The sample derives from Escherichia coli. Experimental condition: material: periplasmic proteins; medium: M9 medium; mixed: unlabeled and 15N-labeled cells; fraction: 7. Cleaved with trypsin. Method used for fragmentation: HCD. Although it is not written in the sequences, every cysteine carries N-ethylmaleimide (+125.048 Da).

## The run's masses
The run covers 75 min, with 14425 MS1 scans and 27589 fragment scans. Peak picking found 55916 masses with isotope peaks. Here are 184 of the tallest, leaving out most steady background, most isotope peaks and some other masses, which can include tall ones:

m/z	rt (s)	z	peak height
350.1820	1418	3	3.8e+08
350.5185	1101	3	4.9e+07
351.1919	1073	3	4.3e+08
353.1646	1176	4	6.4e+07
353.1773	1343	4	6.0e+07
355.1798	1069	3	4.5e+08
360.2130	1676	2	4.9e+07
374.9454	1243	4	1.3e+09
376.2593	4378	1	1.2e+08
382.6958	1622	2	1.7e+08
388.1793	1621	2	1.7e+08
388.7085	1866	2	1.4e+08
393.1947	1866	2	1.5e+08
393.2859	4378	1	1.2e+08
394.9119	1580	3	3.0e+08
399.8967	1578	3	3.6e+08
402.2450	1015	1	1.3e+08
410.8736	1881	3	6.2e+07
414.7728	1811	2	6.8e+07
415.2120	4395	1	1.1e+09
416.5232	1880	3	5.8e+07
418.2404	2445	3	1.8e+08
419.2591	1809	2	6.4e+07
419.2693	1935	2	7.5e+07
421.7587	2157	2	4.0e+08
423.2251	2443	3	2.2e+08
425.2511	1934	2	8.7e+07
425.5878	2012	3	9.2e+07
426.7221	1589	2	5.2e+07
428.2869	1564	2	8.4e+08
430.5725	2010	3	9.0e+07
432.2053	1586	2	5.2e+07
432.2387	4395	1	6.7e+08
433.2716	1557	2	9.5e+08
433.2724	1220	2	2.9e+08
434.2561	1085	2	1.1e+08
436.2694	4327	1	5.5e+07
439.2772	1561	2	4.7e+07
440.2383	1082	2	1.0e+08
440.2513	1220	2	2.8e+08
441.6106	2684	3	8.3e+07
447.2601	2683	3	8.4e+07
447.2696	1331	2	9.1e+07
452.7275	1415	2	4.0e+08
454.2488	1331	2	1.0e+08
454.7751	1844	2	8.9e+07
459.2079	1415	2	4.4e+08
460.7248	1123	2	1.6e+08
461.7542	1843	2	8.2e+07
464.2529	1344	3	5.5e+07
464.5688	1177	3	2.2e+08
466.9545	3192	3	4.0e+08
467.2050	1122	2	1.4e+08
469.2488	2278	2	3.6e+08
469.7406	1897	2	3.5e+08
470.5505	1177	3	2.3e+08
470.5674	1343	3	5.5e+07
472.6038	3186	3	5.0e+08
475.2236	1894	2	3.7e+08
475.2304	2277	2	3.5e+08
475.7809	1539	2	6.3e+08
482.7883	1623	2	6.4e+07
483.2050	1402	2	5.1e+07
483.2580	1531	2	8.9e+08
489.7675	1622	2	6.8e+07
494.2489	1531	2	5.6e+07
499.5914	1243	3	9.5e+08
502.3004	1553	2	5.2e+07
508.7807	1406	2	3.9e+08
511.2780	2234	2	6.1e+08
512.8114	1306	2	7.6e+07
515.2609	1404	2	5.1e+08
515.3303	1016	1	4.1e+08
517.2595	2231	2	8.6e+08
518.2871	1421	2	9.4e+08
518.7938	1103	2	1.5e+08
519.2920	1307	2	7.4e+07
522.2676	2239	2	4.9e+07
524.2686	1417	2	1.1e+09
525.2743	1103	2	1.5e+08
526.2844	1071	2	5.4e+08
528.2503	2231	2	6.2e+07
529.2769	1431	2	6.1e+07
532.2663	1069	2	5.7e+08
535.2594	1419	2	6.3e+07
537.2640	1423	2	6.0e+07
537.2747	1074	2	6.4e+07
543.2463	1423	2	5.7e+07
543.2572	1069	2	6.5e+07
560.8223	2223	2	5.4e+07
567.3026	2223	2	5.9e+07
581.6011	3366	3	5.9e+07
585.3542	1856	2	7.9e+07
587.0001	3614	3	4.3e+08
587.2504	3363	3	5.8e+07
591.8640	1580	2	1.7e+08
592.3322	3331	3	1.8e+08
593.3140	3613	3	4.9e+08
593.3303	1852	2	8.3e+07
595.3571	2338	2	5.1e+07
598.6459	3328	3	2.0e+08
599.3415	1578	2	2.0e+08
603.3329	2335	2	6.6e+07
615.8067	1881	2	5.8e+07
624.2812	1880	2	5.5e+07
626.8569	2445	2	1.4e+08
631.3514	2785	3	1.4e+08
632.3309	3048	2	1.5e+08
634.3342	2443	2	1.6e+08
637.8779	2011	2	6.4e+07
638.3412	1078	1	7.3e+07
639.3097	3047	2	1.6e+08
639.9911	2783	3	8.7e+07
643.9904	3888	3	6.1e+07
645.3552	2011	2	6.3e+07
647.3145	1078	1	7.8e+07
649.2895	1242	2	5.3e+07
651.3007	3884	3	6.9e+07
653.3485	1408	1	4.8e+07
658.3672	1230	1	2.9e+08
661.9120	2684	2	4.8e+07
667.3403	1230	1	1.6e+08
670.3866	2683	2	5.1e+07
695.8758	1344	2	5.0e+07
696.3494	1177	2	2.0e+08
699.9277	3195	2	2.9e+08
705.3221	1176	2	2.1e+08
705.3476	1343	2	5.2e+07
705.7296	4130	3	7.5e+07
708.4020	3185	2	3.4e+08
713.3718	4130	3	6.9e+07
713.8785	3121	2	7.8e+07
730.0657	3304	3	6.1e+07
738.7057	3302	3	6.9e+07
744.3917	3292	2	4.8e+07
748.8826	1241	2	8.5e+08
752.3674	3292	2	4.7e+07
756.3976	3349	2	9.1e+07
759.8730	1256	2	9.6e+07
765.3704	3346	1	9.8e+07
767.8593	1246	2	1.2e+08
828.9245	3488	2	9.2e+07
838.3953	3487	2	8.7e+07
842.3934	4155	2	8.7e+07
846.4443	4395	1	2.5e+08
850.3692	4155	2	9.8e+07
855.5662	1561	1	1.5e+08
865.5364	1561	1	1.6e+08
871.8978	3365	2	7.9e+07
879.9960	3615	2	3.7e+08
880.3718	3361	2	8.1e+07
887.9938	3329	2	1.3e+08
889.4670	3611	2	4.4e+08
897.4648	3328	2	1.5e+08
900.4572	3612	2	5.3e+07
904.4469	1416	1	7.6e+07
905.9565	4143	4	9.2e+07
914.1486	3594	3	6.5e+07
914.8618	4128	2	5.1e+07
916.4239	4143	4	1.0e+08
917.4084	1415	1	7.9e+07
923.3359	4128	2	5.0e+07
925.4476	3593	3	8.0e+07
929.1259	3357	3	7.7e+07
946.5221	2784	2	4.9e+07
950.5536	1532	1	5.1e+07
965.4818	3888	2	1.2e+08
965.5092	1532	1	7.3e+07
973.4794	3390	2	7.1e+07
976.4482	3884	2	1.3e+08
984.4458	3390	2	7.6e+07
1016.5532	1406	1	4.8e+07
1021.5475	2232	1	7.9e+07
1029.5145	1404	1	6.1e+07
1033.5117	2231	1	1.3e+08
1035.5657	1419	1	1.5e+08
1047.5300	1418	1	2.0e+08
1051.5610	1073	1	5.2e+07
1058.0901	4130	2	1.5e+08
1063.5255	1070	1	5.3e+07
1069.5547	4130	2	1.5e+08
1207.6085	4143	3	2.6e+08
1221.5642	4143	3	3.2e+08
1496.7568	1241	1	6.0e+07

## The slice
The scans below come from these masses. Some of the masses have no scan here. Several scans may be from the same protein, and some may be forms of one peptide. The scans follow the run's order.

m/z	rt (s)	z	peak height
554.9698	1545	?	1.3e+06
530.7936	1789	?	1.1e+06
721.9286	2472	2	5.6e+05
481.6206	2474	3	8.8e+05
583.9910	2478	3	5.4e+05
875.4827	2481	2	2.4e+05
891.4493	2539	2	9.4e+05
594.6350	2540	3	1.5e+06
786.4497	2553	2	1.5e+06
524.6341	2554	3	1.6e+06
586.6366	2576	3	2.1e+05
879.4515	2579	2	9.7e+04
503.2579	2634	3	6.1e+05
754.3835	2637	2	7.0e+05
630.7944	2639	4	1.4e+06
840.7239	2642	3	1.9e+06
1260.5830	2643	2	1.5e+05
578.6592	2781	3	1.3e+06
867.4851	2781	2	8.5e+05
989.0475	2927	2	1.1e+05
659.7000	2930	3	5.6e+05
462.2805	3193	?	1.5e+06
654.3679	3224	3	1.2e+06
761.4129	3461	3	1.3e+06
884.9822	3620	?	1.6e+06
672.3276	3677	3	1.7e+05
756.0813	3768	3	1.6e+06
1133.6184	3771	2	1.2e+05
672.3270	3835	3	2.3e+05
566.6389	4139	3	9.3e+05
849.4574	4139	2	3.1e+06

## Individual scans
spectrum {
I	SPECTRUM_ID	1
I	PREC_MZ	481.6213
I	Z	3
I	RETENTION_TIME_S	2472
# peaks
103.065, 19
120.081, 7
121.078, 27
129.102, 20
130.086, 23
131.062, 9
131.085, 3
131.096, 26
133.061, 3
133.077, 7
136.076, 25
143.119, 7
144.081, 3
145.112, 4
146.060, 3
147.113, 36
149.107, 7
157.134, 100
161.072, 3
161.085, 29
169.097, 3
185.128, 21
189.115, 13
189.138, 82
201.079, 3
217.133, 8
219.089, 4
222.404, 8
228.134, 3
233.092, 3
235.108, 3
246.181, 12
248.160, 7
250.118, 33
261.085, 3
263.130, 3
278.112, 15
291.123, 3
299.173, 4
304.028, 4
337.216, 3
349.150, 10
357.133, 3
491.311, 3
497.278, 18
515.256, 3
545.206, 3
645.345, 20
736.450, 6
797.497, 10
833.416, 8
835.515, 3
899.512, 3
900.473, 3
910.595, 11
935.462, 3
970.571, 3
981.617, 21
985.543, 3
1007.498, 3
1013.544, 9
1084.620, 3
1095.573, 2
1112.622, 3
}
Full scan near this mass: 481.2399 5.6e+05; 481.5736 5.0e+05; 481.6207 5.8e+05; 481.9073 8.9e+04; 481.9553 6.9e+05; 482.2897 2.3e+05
Hits:
1. ALNYAINRPALVK (prob. 99%)
Assignments:
m/z 129.102: y1-H2O
m/z 130.086: y1-NH3
m/z 136.076: imm. Y
m/z 147.113: y1
m/z 157.134: a2
m/z 185.128: b2
m/z 246.181: y2
m/z 299.173: b3
m/z 349.150: internal NYA
m/z 491.311: y9++
m/z 515.256: b5-H2O
m/z 797.497: y7
m/z 910.595: y8
m/z 981.617: y9
m/z 1013.544: b9

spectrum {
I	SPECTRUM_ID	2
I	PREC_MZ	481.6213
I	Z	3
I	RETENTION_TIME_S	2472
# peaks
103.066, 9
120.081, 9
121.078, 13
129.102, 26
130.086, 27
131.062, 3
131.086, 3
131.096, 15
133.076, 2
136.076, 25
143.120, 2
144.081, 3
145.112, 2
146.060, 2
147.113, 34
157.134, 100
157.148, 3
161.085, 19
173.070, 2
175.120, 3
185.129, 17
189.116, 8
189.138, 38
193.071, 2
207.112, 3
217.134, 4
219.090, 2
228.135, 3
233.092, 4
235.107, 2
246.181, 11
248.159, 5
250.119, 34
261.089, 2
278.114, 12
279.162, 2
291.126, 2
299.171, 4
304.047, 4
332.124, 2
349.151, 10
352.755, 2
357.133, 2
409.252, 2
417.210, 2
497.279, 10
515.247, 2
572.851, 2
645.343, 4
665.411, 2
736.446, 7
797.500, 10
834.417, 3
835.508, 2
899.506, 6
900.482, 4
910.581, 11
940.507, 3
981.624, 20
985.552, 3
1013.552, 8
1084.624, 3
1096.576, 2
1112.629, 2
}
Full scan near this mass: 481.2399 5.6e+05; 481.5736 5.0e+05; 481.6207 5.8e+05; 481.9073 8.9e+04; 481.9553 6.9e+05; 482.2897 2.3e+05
Same precursor as scan 1 and at about the same time. Recurring here: scan 1's b2, b3, b9, y1, y2, y7, y8 and y9.
Hits:
1. ALNYAINRPALVK (prob. 99%)
Assignments:
m/z 129.102: y1-H2O
m/z 130.086: y1-NH3
m/z 136.076: imm. Y
m/z 147.113: y1
m/z 157.134: a2
m/z 185.129: b2
m/z 207.112: internal YA-CO
m/z 228.135: internal LN
m/z 235.107: internal YA
m/z 246.181: y2
m/z 250.119: internal NY-CO
m/z 278.114: internal NY
m/z 299.171: b3
m/z 349.151: internal NYA
m/z 572.851: y10++
m/z 797.500: y7
m/z 910.581: y8
m/z 981.624: y9
m/z 985.552: a9
m/z 1013.552: b9

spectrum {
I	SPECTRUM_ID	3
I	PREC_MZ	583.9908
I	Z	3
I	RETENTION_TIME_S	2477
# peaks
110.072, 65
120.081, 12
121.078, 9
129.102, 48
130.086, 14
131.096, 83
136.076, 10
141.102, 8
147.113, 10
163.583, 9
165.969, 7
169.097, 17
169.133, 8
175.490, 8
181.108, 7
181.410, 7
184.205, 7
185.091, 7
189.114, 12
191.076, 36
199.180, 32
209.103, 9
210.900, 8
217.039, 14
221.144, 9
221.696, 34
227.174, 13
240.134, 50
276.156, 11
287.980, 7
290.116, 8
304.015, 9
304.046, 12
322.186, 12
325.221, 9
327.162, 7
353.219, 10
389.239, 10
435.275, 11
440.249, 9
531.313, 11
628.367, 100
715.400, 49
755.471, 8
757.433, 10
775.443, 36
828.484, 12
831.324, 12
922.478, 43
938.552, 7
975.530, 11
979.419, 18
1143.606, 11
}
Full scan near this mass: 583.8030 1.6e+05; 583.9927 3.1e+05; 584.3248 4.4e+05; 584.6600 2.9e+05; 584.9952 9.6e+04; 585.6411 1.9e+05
Hits:
1. ILAHPATAM(ox)ISPAALEK (prob. 99%)
Assignments:
m/z 110.072: imm. H
m/z 129.102: y1-H2O
m/z 130.086: y1-NH3
m/z 141.102: internal PA-CO
m/z 147.113: y1
m/z 169.097: internal PA
m/z 181.108: internal AH-CO
m/z 185.091: internal SP
m/z 199.180: a2
m/z 209.103: internal AH
m/z 227.174: b2
m/z 240.134: internal PAA
m/z 276.156: y2
m/z 322.186: internal LAH
m/z 353.219: internal PAAL
m/z 389.239: y3
m/z 435.275: b4
m/z 531.313: y5
m/z 628.367: y6
m/z 715.400: y7
m/z 757.433: b8-H2O
m/z 775.443: b8
m/z 828.484: y8
m/z 922.478: b9
m/z 975.530: y9

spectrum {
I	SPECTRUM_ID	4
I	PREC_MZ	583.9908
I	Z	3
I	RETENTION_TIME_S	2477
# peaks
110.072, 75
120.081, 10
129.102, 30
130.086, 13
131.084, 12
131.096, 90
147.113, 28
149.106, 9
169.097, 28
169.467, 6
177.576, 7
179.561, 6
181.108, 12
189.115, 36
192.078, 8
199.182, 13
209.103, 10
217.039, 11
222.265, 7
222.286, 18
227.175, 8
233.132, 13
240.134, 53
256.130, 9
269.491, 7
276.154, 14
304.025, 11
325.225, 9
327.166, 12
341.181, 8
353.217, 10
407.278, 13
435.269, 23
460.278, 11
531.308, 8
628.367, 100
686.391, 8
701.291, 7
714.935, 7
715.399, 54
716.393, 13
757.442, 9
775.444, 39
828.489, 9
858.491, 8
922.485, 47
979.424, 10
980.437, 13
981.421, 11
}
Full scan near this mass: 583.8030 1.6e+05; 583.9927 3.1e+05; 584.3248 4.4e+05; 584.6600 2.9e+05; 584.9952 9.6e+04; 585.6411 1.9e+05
The same precursor as scan 3 and at about the same time. The peaks in common include scan 3's b8, b9, y1, y2, y5, y6, y7 and y8.
Hits:
1. ILAHPATAM(ox)ISPAALEK (prob. 99%)
Assignments:
m/z 110.072: imm. H
m/z 129.102: y1-H2O
m/z 130.086: y1-NH3
m/z 147.113: y1
m/z 169.097: internal PA
m/z 181.108: internal AH-CO
m/z 199.182: a2
m/z 209.103: internal AH
m/z 227.175: b2
m/z 240.134: internal PAA
m/z 256.130: internal SPA
m/z 276.154: y2
m/z 327.166: internal SPAA
m/z 341.181: internal PATA
m/z 353.217: internal PAAL
m/z 407.278: a4
m/z 435.269: b4
m/z 460.278: y4
m/z 531.308: y5
m/z 628.367: y6
m/z 686.391: b7-H2O
m/z 715.399: y7
m/z 757.442: b8-H2O
m/z 775.444: b8
m/z 828.489: y8
m/z 922.485: b9

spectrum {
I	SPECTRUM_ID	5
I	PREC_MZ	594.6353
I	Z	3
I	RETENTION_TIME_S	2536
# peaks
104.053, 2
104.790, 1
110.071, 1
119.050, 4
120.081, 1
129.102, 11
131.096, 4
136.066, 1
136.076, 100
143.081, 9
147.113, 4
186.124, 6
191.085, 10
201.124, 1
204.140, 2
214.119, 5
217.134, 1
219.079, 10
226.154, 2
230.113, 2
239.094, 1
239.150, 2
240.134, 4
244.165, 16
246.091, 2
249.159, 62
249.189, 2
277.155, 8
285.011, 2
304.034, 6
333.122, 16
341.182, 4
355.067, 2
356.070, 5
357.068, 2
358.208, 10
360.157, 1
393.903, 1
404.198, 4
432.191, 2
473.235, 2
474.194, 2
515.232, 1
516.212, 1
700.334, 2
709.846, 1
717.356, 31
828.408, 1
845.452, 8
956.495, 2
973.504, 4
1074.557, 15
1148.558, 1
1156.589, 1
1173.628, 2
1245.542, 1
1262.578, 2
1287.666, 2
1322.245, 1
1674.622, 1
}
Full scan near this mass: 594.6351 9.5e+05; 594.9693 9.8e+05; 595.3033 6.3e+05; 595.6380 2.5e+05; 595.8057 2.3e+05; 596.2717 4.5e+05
Hits:
1. YISMNVTQKPFDNPK (prob. 99%)
Assignments:
m/z 104.053: imm. M
m/z 120.081: imm. F
m/z 129.102: y1-H2O
m/z 136.076: imm. Y
m/z 147.113: y1
m/z 186.124: internal NV-CO
m/z 191.085: internal SM-CO
m/z 201.124: internal IS
m/z 214.119: internal NV
m/z 219.079: internal SM
m/z 226.154: y2-H2O
m/z 230.113: internal TQ
m/z 244.165: y2
m/z 246.091: internal MN
m/z 249.159: a2
m/z 277.155: b2
m/z 333.122: internal SMN
m/z 341.182: y3-NH3
m/z 358.208: y3
m/z 360.157: internal PFD
m/z 432.191: internal SMNV
m/z 473.235: y4
m/z 474.194: internal PFDN
m/z 700.334: y6-NH3
m/z 717.356: y6
m/z 845.452: y7
m/z 973.504: y8
m/z 1074.557: y9
m/z 1156.589: y10-NH3
m/z 1173.628: y10
m/z 1287.666: y11

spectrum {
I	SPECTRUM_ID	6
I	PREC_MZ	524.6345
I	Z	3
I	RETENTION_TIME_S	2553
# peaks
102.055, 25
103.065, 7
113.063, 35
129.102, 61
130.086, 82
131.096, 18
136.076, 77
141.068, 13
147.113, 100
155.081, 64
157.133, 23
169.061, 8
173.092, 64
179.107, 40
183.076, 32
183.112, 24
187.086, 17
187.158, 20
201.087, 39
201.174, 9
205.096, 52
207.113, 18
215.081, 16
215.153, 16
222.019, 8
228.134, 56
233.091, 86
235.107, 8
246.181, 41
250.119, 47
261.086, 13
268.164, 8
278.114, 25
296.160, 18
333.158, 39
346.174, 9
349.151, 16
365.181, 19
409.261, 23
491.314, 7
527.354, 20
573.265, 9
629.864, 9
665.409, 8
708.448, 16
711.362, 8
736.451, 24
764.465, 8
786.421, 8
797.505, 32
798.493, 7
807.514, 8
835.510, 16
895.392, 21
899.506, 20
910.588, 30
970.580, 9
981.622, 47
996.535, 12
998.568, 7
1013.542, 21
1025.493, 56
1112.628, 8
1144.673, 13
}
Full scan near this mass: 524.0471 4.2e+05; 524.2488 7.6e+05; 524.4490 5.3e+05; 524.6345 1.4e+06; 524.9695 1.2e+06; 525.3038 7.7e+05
Relative to scan 1, the neutral mass is about 129.04 Da heavier. The peaks in common include that scan's y1, y2, y7, y8, y9 and y9++.
Hits:
1. EALNYAINRPALVK (prob. 99%)
Assignments:
m/z 102.055: a1
m/z 129.102: y1-H2O
m/z 130.086: y1-NH3
m/z 136.076: imm. Y
m/z 147.113: y1
m/z 173.092: a2
m/z 183.076: b2-H2O
m/z 201.087: b2
m/z 246.181: y2
m/z 296.160: b3-H2O
m/z 349.151: internal NYA
m/z 491.314: y9++
m/z 527.354: y5
m/z 573.265: b5-H2O
m/z 629.864: y11++
m/z 797.505: y7
m/z 910.588: y8
m/z 981.622: y9
m/z 1144.673: y10

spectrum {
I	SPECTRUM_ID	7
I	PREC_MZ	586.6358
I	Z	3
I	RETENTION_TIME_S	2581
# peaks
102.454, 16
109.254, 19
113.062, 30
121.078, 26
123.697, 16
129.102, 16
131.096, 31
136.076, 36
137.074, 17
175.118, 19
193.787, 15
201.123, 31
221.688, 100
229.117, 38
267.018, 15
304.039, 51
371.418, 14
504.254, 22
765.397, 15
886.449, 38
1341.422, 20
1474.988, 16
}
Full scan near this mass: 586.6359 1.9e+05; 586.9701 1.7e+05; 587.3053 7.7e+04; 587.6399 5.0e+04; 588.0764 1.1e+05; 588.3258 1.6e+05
Hits:
1. LDSITWRPVADNNTR (prob. 85%)
Assignments:
m/z 175.118: y1
m/z 201.123: a2
m/z 229.117: b2
m/z 504.254: y4
m/z 765.397: y13++
m/z 886.449: y8

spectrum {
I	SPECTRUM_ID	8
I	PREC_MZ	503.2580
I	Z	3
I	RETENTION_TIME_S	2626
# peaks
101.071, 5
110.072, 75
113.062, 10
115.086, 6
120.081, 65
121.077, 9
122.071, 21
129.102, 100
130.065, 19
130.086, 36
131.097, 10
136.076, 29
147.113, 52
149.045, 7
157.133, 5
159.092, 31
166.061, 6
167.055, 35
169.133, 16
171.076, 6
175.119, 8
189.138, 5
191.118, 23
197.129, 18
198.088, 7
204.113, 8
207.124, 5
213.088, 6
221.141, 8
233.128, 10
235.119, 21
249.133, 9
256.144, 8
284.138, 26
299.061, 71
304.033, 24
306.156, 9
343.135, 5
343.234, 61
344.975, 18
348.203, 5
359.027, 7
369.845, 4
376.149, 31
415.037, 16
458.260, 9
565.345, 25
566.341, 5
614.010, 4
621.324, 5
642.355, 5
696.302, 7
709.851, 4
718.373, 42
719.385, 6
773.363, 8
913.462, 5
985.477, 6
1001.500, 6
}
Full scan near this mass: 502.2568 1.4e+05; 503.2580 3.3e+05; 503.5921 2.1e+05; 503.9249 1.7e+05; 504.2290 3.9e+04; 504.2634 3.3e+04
Hits:
1. QSYKPWPYDPVK (prob. 99%)
Assignments:
m/z 101.071: a1
m/z 129.102: y1-H2O
m/z 130.086: y1-NH3
m/z 136.076: imm. Y
m/z 147.113: y1
m/z 159.092: imm. W
m/z 198.088: b2-H2O
m/z 343.234: y3
m/z 376.149: internal PYD
m/z 458.260: y4
m/z 621.324: y5
m/z 718.373: y6
m/z 773.363: b6-NH3
m/z 1001.500: y8

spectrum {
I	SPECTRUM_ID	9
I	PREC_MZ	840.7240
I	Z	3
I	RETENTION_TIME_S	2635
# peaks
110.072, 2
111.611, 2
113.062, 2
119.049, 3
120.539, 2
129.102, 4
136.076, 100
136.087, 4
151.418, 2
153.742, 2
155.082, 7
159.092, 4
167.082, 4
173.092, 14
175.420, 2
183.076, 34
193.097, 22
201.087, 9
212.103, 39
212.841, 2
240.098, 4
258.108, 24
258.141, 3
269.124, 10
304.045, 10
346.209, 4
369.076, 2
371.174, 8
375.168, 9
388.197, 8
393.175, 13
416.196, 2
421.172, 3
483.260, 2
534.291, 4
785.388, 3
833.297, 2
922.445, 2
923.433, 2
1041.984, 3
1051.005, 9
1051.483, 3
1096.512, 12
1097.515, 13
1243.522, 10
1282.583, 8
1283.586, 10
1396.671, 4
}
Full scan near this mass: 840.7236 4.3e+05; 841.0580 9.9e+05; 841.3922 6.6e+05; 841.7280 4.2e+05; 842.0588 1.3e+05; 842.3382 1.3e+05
Hits:
1. EAGYPNGFSTTLWSSHNHSTAQK (prob. 90%)
Assignments:
m/z 110.072: imm. H
m/z 129.102: y1-H2O
m/z 136.076: imm. Y
m/z 159.092: imm. W
m/z 173.092: a2
m/z 183.076: b2-H2O
m/z 201.087: b2
m/z 212.103: internal PN
m/z 240.098: b3-H2O
m/z 258.108: b3
m/z 258.141: y2-NH3
m/z 269.124: internal PNG
m/z 346.209: y3
m/z 375.168: internal YPN
m/z 393.175: a4
m/z 421.172: b4
m/z 534.291: y5
m/z 785.388: y7
m/z 922.445: y8
m/z 1041.984: y19-NH3++
m/z 1096.512: y10
m/z 1097.515: y10 isotope
m/z 1282.583: y11
m/z 1283.586: y11 isotope

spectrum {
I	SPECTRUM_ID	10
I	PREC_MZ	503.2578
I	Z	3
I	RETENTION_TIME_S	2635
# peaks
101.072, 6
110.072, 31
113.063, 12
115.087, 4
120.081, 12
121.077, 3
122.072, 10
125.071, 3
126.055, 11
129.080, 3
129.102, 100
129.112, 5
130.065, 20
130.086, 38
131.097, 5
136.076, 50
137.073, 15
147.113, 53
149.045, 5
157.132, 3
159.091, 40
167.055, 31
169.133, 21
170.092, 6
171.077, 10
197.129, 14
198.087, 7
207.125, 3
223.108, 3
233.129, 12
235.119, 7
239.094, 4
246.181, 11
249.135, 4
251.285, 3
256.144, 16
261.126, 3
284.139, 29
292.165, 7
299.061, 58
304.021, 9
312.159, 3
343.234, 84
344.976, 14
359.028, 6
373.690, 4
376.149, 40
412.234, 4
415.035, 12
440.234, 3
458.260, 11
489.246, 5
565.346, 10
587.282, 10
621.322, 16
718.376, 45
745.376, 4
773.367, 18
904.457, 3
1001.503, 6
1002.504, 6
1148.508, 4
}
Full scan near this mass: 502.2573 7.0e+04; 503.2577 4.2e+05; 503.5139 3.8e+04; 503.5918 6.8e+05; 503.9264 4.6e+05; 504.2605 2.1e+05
The same precursor as scan 8 and at about the same time. The peaks in common include that scan's y1, y3, y4, y5, y6 and y8.
Hits:
1. QSYKPWPYDPVK (prob. 99%)
Assignments:
m/z 101.072: a1
m/z 129.102: y1-H2O
m/z 130.086: y1-NH3
m/z 136.076: imm. Y
m/z 147.113: y1
m/z 159.091: imm. W
m/z 169.133: internal PV-CO
m/z 197.129: internal PV
m/z 198.087: b2-H2O
m/z 246.181: y2
m/z 256.144: internal PW-CO
m/z 284.139: internal PW
m/z 292.165: internal YK
m/z 343.234: y3
m/z 376.149: internal PYD
m/z 412.234: internal KPW
m/z 458.260: y4
m/z 489.246: b4-H2O
m/z 587.282: b5-NH3
m/z 621.322: y5
m/z 718.376: y6
m/z 773.367: b6-NH3
m/z 904.457: y7
m/z 1001.503: y8
m/z 1002.504: y8 isotope
m/z 1148.508: b9-NH3

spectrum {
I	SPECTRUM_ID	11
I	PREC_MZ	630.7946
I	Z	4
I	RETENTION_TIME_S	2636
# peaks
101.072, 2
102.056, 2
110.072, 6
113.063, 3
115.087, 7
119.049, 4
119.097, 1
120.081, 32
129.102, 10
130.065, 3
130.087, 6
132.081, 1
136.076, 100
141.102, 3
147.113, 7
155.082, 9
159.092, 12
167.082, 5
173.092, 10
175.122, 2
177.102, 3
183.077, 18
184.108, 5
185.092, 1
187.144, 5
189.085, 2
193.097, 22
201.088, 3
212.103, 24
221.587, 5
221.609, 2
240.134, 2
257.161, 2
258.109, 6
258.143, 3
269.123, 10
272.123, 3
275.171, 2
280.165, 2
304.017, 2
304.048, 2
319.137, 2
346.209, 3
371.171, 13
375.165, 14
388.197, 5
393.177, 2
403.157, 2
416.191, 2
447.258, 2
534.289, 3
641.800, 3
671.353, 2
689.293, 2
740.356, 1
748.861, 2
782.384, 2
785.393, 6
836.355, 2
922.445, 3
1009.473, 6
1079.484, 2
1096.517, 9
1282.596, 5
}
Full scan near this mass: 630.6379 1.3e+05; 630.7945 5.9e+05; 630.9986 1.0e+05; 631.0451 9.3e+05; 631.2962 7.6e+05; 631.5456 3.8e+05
Same neutral mass as scan 9, at another charge and at about the same time. Recurring here: scan 9's b2, b3, y3, y5, y7, y8, y10 and y11.
Hits:
1. EAGYPNGFSTTLWSSHNHSTAQK (prob. 99%)
Assignments:
m/z 101.072: imm. Q
m/z 102.056: a1
m/z 110.072: imm. H
m/z 120.081: imm. F
m/z 129.102: y1-H2O
m/z 130.087: y1-NH3
m/z 136.076: imm. Y
m/z 147.113: y1
m/z 159.092: imm. W
m/z 173.092: a2
m/z 183.077: b2-H2O
m/z 184.108: internal PN-CO
m/z 189.085: internal ST
m/z 201.088: b2
m/z 212.103: internal PN
m/z 257.161: y2-H2O
m/z 258.109: b3
m/z 258.143: y2-NH3
m/z 269.123: internal PNG
m/z 275.171: y2
m/z 346.209: y3
m/z 375.165: internal YPN
m/z 393.177: internal GFST
m/z 403.157: b4-H2O
m/z 416.191: internal PNGF
m/z 447.258: y4
m/z 534.289: y5
m/z 641.800: y11++
m/z 671.353: y6
m/z 689.293: b7
m/z 740.356: y13-NH3++
m/z 748.861: y13++
m/z 785.393: y7
m/z 836.355: b8
m/z 922.445: y8
m/z 1009.473: y9
m/z 1079.484: y10-NH3
m/z 1096.517: y10
m/z 1282.596: y11

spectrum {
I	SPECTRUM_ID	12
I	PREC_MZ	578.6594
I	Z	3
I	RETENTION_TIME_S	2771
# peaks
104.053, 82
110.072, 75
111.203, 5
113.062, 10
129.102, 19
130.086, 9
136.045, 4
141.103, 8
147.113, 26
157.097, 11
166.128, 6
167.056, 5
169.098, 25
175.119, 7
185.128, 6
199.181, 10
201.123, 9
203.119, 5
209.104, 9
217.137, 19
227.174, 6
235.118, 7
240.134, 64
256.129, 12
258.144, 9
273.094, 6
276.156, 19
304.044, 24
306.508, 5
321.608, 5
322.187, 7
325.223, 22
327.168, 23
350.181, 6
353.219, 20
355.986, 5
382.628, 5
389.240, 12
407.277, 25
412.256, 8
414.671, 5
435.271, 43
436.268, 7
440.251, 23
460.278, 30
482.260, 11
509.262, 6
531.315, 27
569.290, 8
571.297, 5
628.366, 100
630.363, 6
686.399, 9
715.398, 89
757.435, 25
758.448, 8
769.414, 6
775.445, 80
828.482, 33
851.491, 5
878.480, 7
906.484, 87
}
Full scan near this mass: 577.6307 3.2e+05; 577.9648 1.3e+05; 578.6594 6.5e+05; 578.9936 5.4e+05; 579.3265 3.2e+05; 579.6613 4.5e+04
Compared with scan 3, the neutral mass is about 15.99 Da lighter. The peaks in common include that scan's b8, y1, y2, y3, y5, y6, y7 and y8. Moved by the same mass: scan 3's b9 to 906.484.
Hits:
1. ILAHPATAMISPAALEK (prob. 99%)
Assignments:
m/z 104.053: imm. M
m/z 110.072: imm. H
m/z 129.102: y1-H2O
m/z 130.086: y1-NH3
m/z 141.103: internal PA-CO
m/z 147.113: y1
m/z 169.098: internal PA
m/z 185.128: internal LA
m/z 199.181: a2
m/z 201.123: internal IS
m/z 209.104: internal AH
m/z 227.174: b2
m/z 235.118: internal HP
m/z 240.134: internal PAA
m/z 256.129: internal SPA
m/z 258.144: y2-H2O
m/z 276.156: y2
m/z 322.187: internal LAH
m/z 327.168: internal SPAA
m/z 353.219: internal PAAL
m/z 389.240: y3
m/z 407.277: a4
m/z 435.271: b4
m/z 460.278: y4
m/z 482.260: internal PAALE
m/z 531.315: y5
m/z 628.366: y6
m/z 686.399: b7-H2O
m/z 715.398: y7
m/z 757.435: b8-H2O
m/z 775.445: b8
m/z 828.482: y8
m/z 906.484: b9

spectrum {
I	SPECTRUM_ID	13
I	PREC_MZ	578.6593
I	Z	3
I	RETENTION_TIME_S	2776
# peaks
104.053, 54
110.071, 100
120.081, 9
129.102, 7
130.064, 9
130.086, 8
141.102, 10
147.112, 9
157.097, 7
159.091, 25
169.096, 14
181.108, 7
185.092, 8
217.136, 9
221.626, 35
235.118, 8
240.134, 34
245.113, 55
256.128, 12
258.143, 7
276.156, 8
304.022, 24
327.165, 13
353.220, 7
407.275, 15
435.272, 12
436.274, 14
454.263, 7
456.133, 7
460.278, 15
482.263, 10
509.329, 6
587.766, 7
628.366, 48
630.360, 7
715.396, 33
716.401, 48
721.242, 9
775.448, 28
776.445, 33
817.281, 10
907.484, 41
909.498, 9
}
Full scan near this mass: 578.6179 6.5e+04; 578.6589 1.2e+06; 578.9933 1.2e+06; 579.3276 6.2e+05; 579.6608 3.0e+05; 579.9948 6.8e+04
The same precursor as scan 12 and at about the same time. Recurring here: that scan's b4, b8, y1, y2, y4, y6 and y7.
Hits:
1. ILAHPATAMISPAALEK (prob. 90%)
Assignments:
m/z 104.053: imm. M
m/z 110.071: imm. H
m/z 129.102: y1-H2O
m/z 130.086: y1-NH3
m/z 147.112: y1
m/z 240.134: internal PAA
m/z 256.128: internal SPA
m/z 258.143: y2-H2O
m/z 276.156: y2
m/z 327.165: internal SPAA
m/z 353.220: internal PAAL
m/z 407.275: a4
m/z 435.272: b4
m/z 460.278: y4
m/z 482.263: internal PAALE
m/z 628.366: y6
m/z 715.396: y7
m/z 775.448: b8

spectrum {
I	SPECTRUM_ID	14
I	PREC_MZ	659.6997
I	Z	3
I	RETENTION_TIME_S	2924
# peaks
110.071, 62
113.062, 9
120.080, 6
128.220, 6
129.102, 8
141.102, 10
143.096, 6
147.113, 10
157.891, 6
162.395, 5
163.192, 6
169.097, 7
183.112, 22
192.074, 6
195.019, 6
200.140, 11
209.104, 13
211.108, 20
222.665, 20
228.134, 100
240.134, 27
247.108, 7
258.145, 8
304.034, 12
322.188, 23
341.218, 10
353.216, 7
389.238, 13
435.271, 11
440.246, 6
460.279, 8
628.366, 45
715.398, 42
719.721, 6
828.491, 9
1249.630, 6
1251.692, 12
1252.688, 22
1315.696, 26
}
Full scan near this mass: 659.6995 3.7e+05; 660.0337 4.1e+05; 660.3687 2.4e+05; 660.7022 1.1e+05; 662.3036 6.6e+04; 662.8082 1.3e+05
Compared with scan 3, this peptide measures about 227.13 Da heavier. The peaks in common include scan 3's y1, y3, y6, y7 and y8.
Hits:
1. INILAHPATAM(ox)ISPAALEK (prob. 99%)
Assignments:
m/z 110.071: imm. H
m/z 129.102: y1-H2O
m/z 141.102: internal PA-CO
m/z 147.113: y1
m/z 169.097: internal PA
m/z 200.140: a2
m/z 209.104: internal AH
m/z 211.108: b2-NH3
m/z 228.134: b2
m/z 240.134: internal PAA
m/z 258.145: y2-H2O
m/z 322.188: internal LAH
m/z 341.218: b3
m/z 353.216: internal PAAL
m/z 389.238: y3
m/z 435.271: internal ILAH
m/z 460.279: y4
m/z 628.366: y6
m/z 715.398: y7
m/z 828.491: y8
m/z 1251.692: y13-CH4SO
m/z 1315.696: y13

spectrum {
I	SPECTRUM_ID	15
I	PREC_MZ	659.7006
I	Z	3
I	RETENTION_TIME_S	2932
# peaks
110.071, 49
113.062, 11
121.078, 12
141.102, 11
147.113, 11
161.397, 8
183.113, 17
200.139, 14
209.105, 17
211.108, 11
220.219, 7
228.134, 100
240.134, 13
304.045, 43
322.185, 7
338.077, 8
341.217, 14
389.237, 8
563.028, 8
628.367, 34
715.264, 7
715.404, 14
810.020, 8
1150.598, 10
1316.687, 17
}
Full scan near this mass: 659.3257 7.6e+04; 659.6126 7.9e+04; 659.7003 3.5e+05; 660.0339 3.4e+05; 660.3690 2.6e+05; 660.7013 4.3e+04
Same precursor as scan 14 and at about the same time. Shared peaks include that scan's b2, b3, y1, y3, y6 and y7.
Hits:
1. INILAHPATAM(ox)ISPAALEK (prob. 90%)
Assignments:
m/z 110.071: imm. H
m/z 147.113: y1
m/z 200.139: a2
m/z 209.105: internal AH
m/z 211.108: b2-NH3
m/z 228.134: b2
m/z 240.134: internal PAA
m/z 322.185: internal LAH
m/z 341.217: b3
m/z 389.237: y3
m/z 628.367: y6
m/z 715.404: y7

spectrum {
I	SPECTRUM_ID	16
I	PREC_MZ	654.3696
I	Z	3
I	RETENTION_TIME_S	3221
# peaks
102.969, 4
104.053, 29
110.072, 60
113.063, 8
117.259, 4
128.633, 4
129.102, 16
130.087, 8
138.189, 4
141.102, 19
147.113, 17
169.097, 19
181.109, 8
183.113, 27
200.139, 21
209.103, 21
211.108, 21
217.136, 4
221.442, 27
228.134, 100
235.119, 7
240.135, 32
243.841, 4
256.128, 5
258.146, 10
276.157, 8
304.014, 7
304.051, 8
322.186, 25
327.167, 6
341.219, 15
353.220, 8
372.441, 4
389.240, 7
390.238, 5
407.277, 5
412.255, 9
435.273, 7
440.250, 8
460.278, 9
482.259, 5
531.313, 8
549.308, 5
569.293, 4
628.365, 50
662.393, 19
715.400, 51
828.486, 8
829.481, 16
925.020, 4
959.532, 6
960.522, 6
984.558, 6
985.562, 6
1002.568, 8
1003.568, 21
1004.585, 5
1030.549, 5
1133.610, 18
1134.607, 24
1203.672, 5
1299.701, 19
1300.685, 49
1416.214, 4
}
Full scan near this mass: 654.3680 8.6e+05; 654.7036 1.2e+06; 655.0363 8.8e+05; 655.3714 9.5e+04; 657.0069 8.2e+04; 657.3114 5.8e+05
Relative to scan 14, the neutral mass is about 15.99 Da lighter. Shared peaks include that scan's b2, b3, y1, y3, y4, y6, y7 and y8. Shifted by that mass: scan 14's y13 to 1299.701.
Hits:
1. INILAHPATAMISPAALEK (prob. 99%)
Assignments:
m/z 104.053: imm. M
m/z 110.072: imm. H
m/z 129.102: y1-H2O
m/z 130.087: y1-NH3
m/z 141.102: internal PA-CO
m/z 147.113: y1
m/z 169.097: internal PA
m/z 181.109: internal AH-CO
m/z 200.139: a2
m/z 209.103: internal AH
m/z 211.108: b2-NH3
m/z 228.134: b2
m/z 235.119: internal HP
m/z 240.135: internal PAA
m/z 256.128: internal SPA
m/z 258.146: y2-H2O
m/z 276.157: y2
m/z 322.186: internal LAH
m/z 327.167: internal SPAA
m/z 341.219: b3
m/z 353.220: internal PAAL
m/z 389.240: y3
m/z 412.255: internal NILA
m/z 435.273: internal ILAH
m/z 460.278: y4
m/z 482.259: internal PAALE
m/z 531.313: y5
m/z 628.365: y6
m/z 662.393: b6
m/z 715.400: y7
m/z 828.486: y8
m/z 959.532: y9
m/z 984.558: b10-H2O
m/z 985.562: b10-NH3
m/z 1002.568: b10
m/z 1030.549: y10
m/z 1133.610: b11
m/z 1134.607: b11 isotope
m/z 1299.701: y13

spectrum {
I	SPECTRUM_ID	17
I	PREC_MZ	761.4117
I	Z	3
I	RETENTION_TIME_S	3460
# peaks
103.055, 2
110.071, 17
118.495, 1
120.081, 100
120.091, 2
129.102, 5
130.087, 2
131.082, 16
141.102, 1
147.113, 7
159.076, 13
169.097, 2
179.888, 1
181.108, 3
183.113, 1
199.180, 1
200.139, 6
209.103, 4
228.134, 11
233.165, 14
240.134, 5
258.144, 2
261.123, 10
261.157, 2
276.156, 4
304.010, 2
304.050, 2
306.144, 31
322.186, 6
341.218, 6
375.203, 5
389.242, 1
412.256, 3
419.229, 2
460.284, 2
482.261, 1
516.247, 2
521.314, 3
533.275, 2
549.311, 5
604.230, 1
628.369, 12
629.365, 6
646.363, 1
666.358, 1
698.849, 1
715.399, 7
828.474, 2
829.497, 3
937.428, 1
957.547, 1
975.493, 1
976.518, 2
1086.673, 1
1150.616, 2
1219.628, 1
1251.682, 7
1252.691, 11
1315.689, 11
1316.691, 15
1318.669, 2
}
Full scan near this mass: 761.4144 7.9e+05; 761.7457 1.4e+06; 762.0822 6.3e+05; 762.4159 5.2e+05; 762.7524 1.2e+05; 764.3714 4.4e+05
Compared with scan 15, the neutral mass is about 305.13 Da heavier. The peaks in common include that scan's y1, y3, y6 and y7. Moved by the same mass: that scan's b2 to 533.275 (b5 here), b3 to 646.363 (b6 here).
Hits:
1. SAFINILAHPATAM(ox)ISPAALEK (prob. 99%)
Assignments:
m/z 110.071: imm. H
m/z 120.081: imm. F
m/z 129.102: y1-H2O
m/z 130.087: y1-NH3
m/z 131.082: a2
m/z 141.102: internal PA-CO
m/z 147.113: y1
m/z 159.076: b2
m/z 169.097: internal PA
m/z 181.108: internal AH-CO
m/z 200.139: internal IN-CO
m/z 209.103: internal AH
m/z 228.134: internal IN
m/z 240.134: internal PAA
m/z 258.144: y2-H2O
m/z 276.156: y2
m/z 306.144: b3
m/z 322.186: internal LAH
m/z 341.218: internal INI
m/z 375.203: internal FIN
m/z 389.242: y3
m/z 412.256: internal NILA
m/z 419.229: b4
m/z 460.284: y4
m/z 482.261: internal PAALE
m/z 516.247: b5-NH3
m/z 533.275: b5
m/z 628.369: y6
m/z 646.363: b6
m/z 715.399: y7
m/z 828.474: y8
m/z 1219.628: b12-NH3
m/z 1315.689: y13
m/z 1316.691: y13 isotope

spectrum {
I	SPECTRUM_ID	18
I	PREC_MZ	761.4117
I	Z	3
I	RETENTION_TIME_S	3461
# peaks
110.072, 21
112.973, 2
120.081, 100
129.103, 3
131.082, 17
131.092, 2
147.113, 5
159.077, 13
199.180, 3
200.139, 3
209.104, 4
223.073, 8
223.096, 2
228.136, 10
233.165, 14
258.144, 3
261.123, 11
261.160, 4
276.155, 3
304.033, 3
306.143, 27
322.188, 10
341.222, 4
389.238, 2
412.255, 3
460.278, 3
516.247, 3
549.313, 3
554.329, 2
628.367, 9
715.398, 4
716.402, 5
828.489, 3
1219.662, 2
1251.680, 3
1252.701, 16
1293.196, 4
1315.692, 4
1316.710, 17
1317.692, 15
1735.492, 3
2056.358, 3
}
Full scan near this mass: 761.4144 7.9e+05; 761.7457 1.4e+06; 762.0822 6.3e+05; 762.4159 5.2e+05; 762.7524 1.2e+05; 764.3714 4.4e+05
Same precursor as scan 17 and at about the same time. Shared peaks include that scan's y1, y2, y3, y4, y6, y7, y8 and y13.
Hits:
1. SAFINILAHPATAM(ox)ISPAALEK (prob. 90%)
Assignments:
m/z 110.072: imm. H
m/z 120.081: imm. F
m/z 129.103: y1-H2O
m/z 131.082: a2
m/z 147.113: y1
m/z 159.077: b2
m/z 200.139: internal IN-CO
m/z 209.104: internal AH
m/z 228.136: internal IN
m/z 233.165: internal FI-CO
m/z 258.144: y2-H2O
m/z 261.160: internal FI
m/z 276.155: y2
m/z 306.143: b3
m/z 322.188: internal LAH
m/z 389.238: y3
m/z 412.255: internal NILA
m/z 460.278: y4
m/z 516.247: b5-NH3
m/z 628.367: y6
m/z 715.398: y7
m/z 828.489: y8
m/z 1315.692: y13

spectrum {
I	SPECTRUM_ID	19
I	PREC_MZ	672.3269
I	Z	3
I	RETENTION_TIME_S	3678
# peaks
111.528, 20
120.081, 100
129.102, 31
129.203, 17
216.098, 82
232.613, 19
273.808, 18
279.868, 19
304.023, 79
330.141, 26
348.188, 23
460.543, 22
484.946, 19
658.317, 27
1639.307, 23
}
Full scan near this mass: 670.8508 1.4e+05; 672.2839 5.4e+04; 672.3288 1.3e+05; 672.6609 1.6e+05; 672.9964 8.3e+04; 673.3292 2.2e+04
Hits:
1. SQNWPPTLFNTAFYSNK (prob. 90%)
Assignments:
m/z 120.081: imm. F
m/z 129.102: y1-H2O
m/z 216.098: b2
m/z 330.141: b3
m/z 348.188: y3
m/z 658.317: y5

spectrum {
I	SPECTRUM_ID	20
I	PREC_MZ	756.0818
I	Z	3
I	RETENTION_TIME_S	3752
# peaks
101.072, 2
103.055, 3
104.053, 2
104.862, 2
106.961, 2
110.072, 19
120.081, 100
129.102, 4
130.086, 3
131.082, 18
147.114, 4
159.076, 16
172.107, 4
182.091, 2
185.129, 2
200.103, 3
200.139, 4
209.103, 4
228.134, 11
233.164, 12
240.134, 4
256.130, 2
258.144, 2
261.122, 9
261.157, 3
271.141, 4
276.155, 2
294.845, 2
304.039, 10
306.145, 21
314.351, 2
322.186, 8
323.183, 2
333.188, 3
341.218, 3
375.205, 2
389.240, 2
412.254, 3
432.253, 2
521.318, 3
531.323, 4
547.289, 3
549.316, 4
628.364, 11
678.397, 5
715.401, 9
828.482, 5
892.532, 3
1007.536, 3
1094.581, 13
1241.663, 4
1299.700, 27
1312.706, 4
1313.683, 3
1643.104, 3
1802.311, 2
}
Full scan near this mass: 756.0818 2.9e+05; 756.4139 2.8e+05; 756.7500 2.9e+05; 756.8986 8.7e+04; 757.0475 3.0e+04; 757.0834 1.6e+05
Compared with scan 17, the neutral mass is about 15.99 Da lighter. Recurring here: that scan's b2, b3, y1, y2, y3, y6, y7 and y8. Moved by the same mass: that scan's y13 to 1299.700.
Hits:
1. SAFINILAHPATAMISPAALEK (prob. 90%)
Assignments:
m/z 104.053: imm. M
m/z 110.072: imm. H
m/z 120.081: imm. F
m/z 129.102: y1-H2O
m/z 130.086: y1-NH3
m/z 131.082: a2
m/z 147.114: y1
m/z 159.076: b2
m/z 185.129: internal LA
m/z 200.139: internal IN-CO
m/z 209.103: internal AH
m/z 228.134: internal IN
m/z 240.134: internal PAA
m/z 256.130: internal SPA
m/z 258.144: y2-H2O
m/z 276.155: y2
m/z 306.145: b3
m/z 322.186: internal LAH
m/z 341.218: internal INI
m/z 375.205: internal FIN
m/z 389.240: y3
m/z 412.254: internal NILA
m/z 628.364: y6
m/z 715.401: y7
m/z 828.482: y8
m/z 1299.700: y13

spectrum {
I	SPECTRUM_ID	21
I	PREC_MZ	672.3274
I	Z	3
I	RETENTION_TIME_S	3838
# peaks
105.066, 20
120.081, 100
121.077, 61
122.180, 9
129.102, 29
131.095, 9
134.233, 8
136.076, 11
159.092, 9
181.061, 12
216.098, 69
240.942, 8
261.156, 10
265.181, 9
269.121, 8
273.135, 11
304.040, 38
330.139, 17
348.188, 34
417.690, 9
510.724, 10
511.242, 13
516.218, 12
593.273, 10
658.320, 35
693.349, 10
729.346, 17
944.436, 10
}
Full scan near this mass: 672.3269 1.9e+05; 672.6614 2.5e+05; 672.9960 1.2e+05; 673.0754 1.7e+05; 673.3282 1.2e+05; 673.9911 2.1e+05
The same precursor as scan 19, but 3 min later. The peaks in common include scan 19's b2, b3, y3 and y5.
Hits:
1. SQNWPPTLFNTAFYSNK (prob. 99%)
Assignments:
m/z 120.081: imm. F
m/z 129.102: y1-H2O
m/z 136.076: imm. Y
m/z 159.092: imm. W
m/z 216.098: b2
m/z 261.156: y2
m/z 330.139: b3
m/z 348.188: y3
m/z 511.242: y4
m/z 516.218: b4
m/z 658.320: y5
m/z 693.349: y12-NH3++
m/z 729.346: y6
m/z 944.436: y8

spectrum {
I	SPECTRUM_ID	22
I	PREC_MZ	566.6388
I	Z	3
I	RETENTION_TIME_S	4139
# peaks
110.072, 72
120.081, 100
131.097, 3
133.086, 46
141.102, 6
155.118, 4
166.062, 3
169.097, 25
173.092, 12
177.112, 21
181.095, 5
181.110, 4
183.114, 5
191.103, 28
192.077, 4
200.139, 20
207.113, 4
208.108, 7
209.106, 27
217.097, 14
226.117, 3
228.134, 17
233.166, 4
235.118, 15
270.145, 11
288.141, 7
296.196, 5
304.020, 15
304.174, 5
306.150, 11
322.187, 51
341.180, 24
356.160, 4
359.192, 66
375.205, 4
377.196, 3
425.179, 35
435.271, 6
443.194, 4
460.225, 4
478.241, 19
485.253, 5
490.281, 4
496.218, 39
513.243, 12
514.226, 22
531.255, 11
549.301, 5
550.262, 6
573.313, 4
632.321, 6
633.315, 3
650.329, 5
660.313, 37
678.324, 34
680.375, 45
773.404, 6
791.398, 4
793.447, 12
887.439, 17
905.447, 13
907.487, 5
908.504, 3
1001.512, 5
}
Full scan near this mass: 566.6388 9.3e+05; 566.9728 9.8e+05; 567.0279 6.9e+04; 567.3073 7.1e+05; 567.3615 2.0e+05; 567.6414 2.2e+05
Hits:
1. QPFSAFINILAHPATA (prob. 99%)
Assignments:
m/z 110.072: imm. H
m/z 120.081: imm. F
m/z 141.102: internal PA-CO
m/z 169.097: internal PA
m/z 173.092: y2-H2O
m/z 191.103: y2
m/z 200.139: internal IN-CO
m/z 208.108: b2-H2O
m/z 226.117: b2
m/z 228.134: internal IN
m/z 235.118: internal HP
m/z 270.145: internal PAT
m/z 322.187: internal LAH
m/z 341.180: y4-H2O
m/z 356.160: b3-NH3
m/z 359.192: y4
m/z 375.205: internal FIN
m/z 435.271: internal ILAH
m/z 443.194: b4-NH3
m/z 460.225: b4
m/z 478.241: y5-H2O
m/z 513.243: b5-H2O
m/z 514.226: b5-NH3
m/z 531.255: b5
m/z 550.262: internal PFSAF
m/z 650.329: a6
m/z 660.313: b6-H2O
m/z 678.324: b6
m/z 680.375: y7
m/z 773.404: b7-H2O
m/z 791.398: b7
m/z 793.447: y8
m/z 887.439: b8-H2O
m/z 905.447: b8
m/z 907.487: y9
m/z 1001.512: b9-NH3

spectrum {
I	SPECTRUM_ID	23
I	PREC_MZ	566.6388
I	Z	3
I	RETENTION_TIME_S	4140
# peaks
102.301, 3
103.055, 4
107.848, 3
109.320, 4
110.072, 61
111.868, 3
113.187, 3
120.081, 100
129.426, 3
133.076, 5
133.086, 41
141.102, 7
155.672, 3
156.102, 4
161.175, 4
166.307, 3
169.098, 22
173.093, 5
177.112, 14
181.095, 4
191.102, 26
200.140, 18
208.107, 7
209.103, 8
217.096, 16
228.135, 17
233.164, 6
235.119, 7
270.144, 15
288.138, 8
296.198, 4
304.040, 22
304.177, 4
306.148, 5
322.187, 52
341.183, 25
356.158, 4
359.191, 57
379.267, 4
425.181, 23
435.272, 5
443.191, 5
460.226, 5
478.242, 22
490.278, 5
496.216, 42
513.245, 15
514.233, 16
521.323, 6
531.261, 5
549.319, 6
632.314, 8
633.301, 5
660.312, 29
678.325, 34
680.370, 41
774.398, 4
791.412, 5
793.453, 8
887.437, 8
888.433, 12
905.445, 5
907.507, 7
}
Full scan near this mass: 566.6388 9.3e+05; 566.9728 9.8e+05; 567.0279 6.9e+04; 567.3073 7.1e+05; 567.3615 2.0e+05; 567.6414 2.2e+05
The same precursor as scan 22 and at about the same time. Recurring here: that scan's b6, b7, b8, y2, y4, y7, y8 and y9.
Hits:
1. QPFSAFINILAHPATA (prob. 99%)
Assignments:
m/z 110.072: imm. H
m/z 120.081: imm. F
m/z 141.102: internal PA-CO
m/z 169.098: internal PA
m/z 173.093: y2-H2O
m/z 191.102: y2
m/z 200.140: internal IN-CO
m/z 208.107: b2-H2O
m/z 209.103: internal AH
m/z 228.135: internal IN
m/z 235.119: internal HP
m/z 270.144: internal PAT
m/z 322.187: internal LAH
m/z 341.183: y4-H2O
m/z 356.158: b3-NH3
m/z 359.191: y4
m/z 435.272: internal ILAH
m/z 443.191: b4-NH3
m/z 460.226: b4
m/z 478.242: y5-H2O
m/z 513.245: b5-H2O
m/z 514.233: b5-NH3
m/z 531.261: b5
m/z 660.312: b6-H2O
m/z 678.325: b6
m/z 680.370: y7
m/z 791.412: b7
m/z 793.453: y8
m/z 887.437: b8-H2O
m/z 888.433: b8-NH3
m/z 905.445: b8
m/z 907.507: y9

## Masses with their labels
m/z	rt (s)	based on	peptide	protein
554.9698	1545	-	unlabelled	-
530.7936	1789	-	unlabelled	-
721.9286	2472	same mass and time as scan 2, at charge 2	ALNYAINRPALVK	gsiB
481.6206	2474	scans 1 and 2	ALNYAINRPALVK	gsiB
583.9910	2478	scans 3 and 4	ILAHPATAM(ox)ISPAALEK	gsiB
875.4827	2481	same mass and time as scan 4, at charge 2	ILAHPATAM(ox)ISPAALEK	gsiB
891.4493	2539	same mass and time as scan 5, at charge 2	YISMNVTQKPFDNPK	gsiB
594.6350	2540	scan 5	YISMNVTQKPFDNPK	gsiB
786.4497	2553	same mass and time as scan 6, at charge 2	EALNYAINRPALVK	gsiB
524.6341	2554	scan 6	EALNYAINRPALVK	gsiB
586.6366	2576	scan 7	LDSITWRPVADNNTR	gsiB
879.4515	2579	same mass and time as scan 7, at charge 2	LDSITWRPVADNNTR	gsiB
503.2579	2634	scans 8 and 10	QSYKPWPYDPVK	gsiB
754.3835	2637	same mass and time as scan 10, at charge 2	QSYKPWPYDPVK	gsiB
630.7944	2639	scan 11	EAGYPNGFSTTLWSSHNHSTAQK	gsiB
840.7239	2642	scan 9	EAGYPNGFSTTLWSSHNHSTAQK	gsiB
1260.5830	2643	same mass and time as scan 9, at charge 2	EAGYPNGFSTTLWSSHNHSTAQK	gsiB
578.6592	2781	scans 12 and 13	ILAHPATAMISPAALEK	gsiB
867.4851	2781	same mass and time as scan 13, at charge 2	ILAHPATAMISPAALEK	gsiB
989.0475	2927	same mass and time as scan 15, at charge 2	INILAHPATAM(ox)ISPAALEK	gsiB
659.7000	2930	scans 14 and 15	INILAHPATAM(ox)ISPAALEK	gsiB
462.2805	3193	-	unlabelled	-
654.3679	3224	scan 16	INILAHPATAMISPAALEK	gsiB
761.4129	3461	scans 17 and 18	SAFINILAHPATAM(ox)ISPAALEK	gsiB
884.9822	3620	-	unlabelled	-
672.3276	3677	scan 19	SQNWPPTLFNTAFYSNK	gsiB
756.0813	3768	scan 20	SAFINILAHPATAMISPAALEK	gsiB
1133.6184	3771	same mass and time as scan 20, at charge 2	SAFINILAHPATAMISPAALEK	gsiB
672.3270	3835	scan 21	SQNWPPTLFNTAFYSNK	gsiB
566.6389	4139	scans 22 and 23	QPFSAFINILAHPATA	gsiB
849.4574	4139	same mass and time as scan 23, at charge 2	QPFSAFINILAHPATA	gsiB

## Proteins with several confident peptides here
- Scans 1, 2, 3, 4, 5, 6, 7, 8, 9, 10, 11, 12, 13, 14, 15, 16, 17, 18, 19, 20, 21, 22 and 23: 11 peptides of Glutathione-binding protein GsiB (gsiB, Q8X6V9). These scans cover residues 149-173, 215-229, 270-284, 287-300, 322-333, 340-362 and 426-442 of its 512 residues.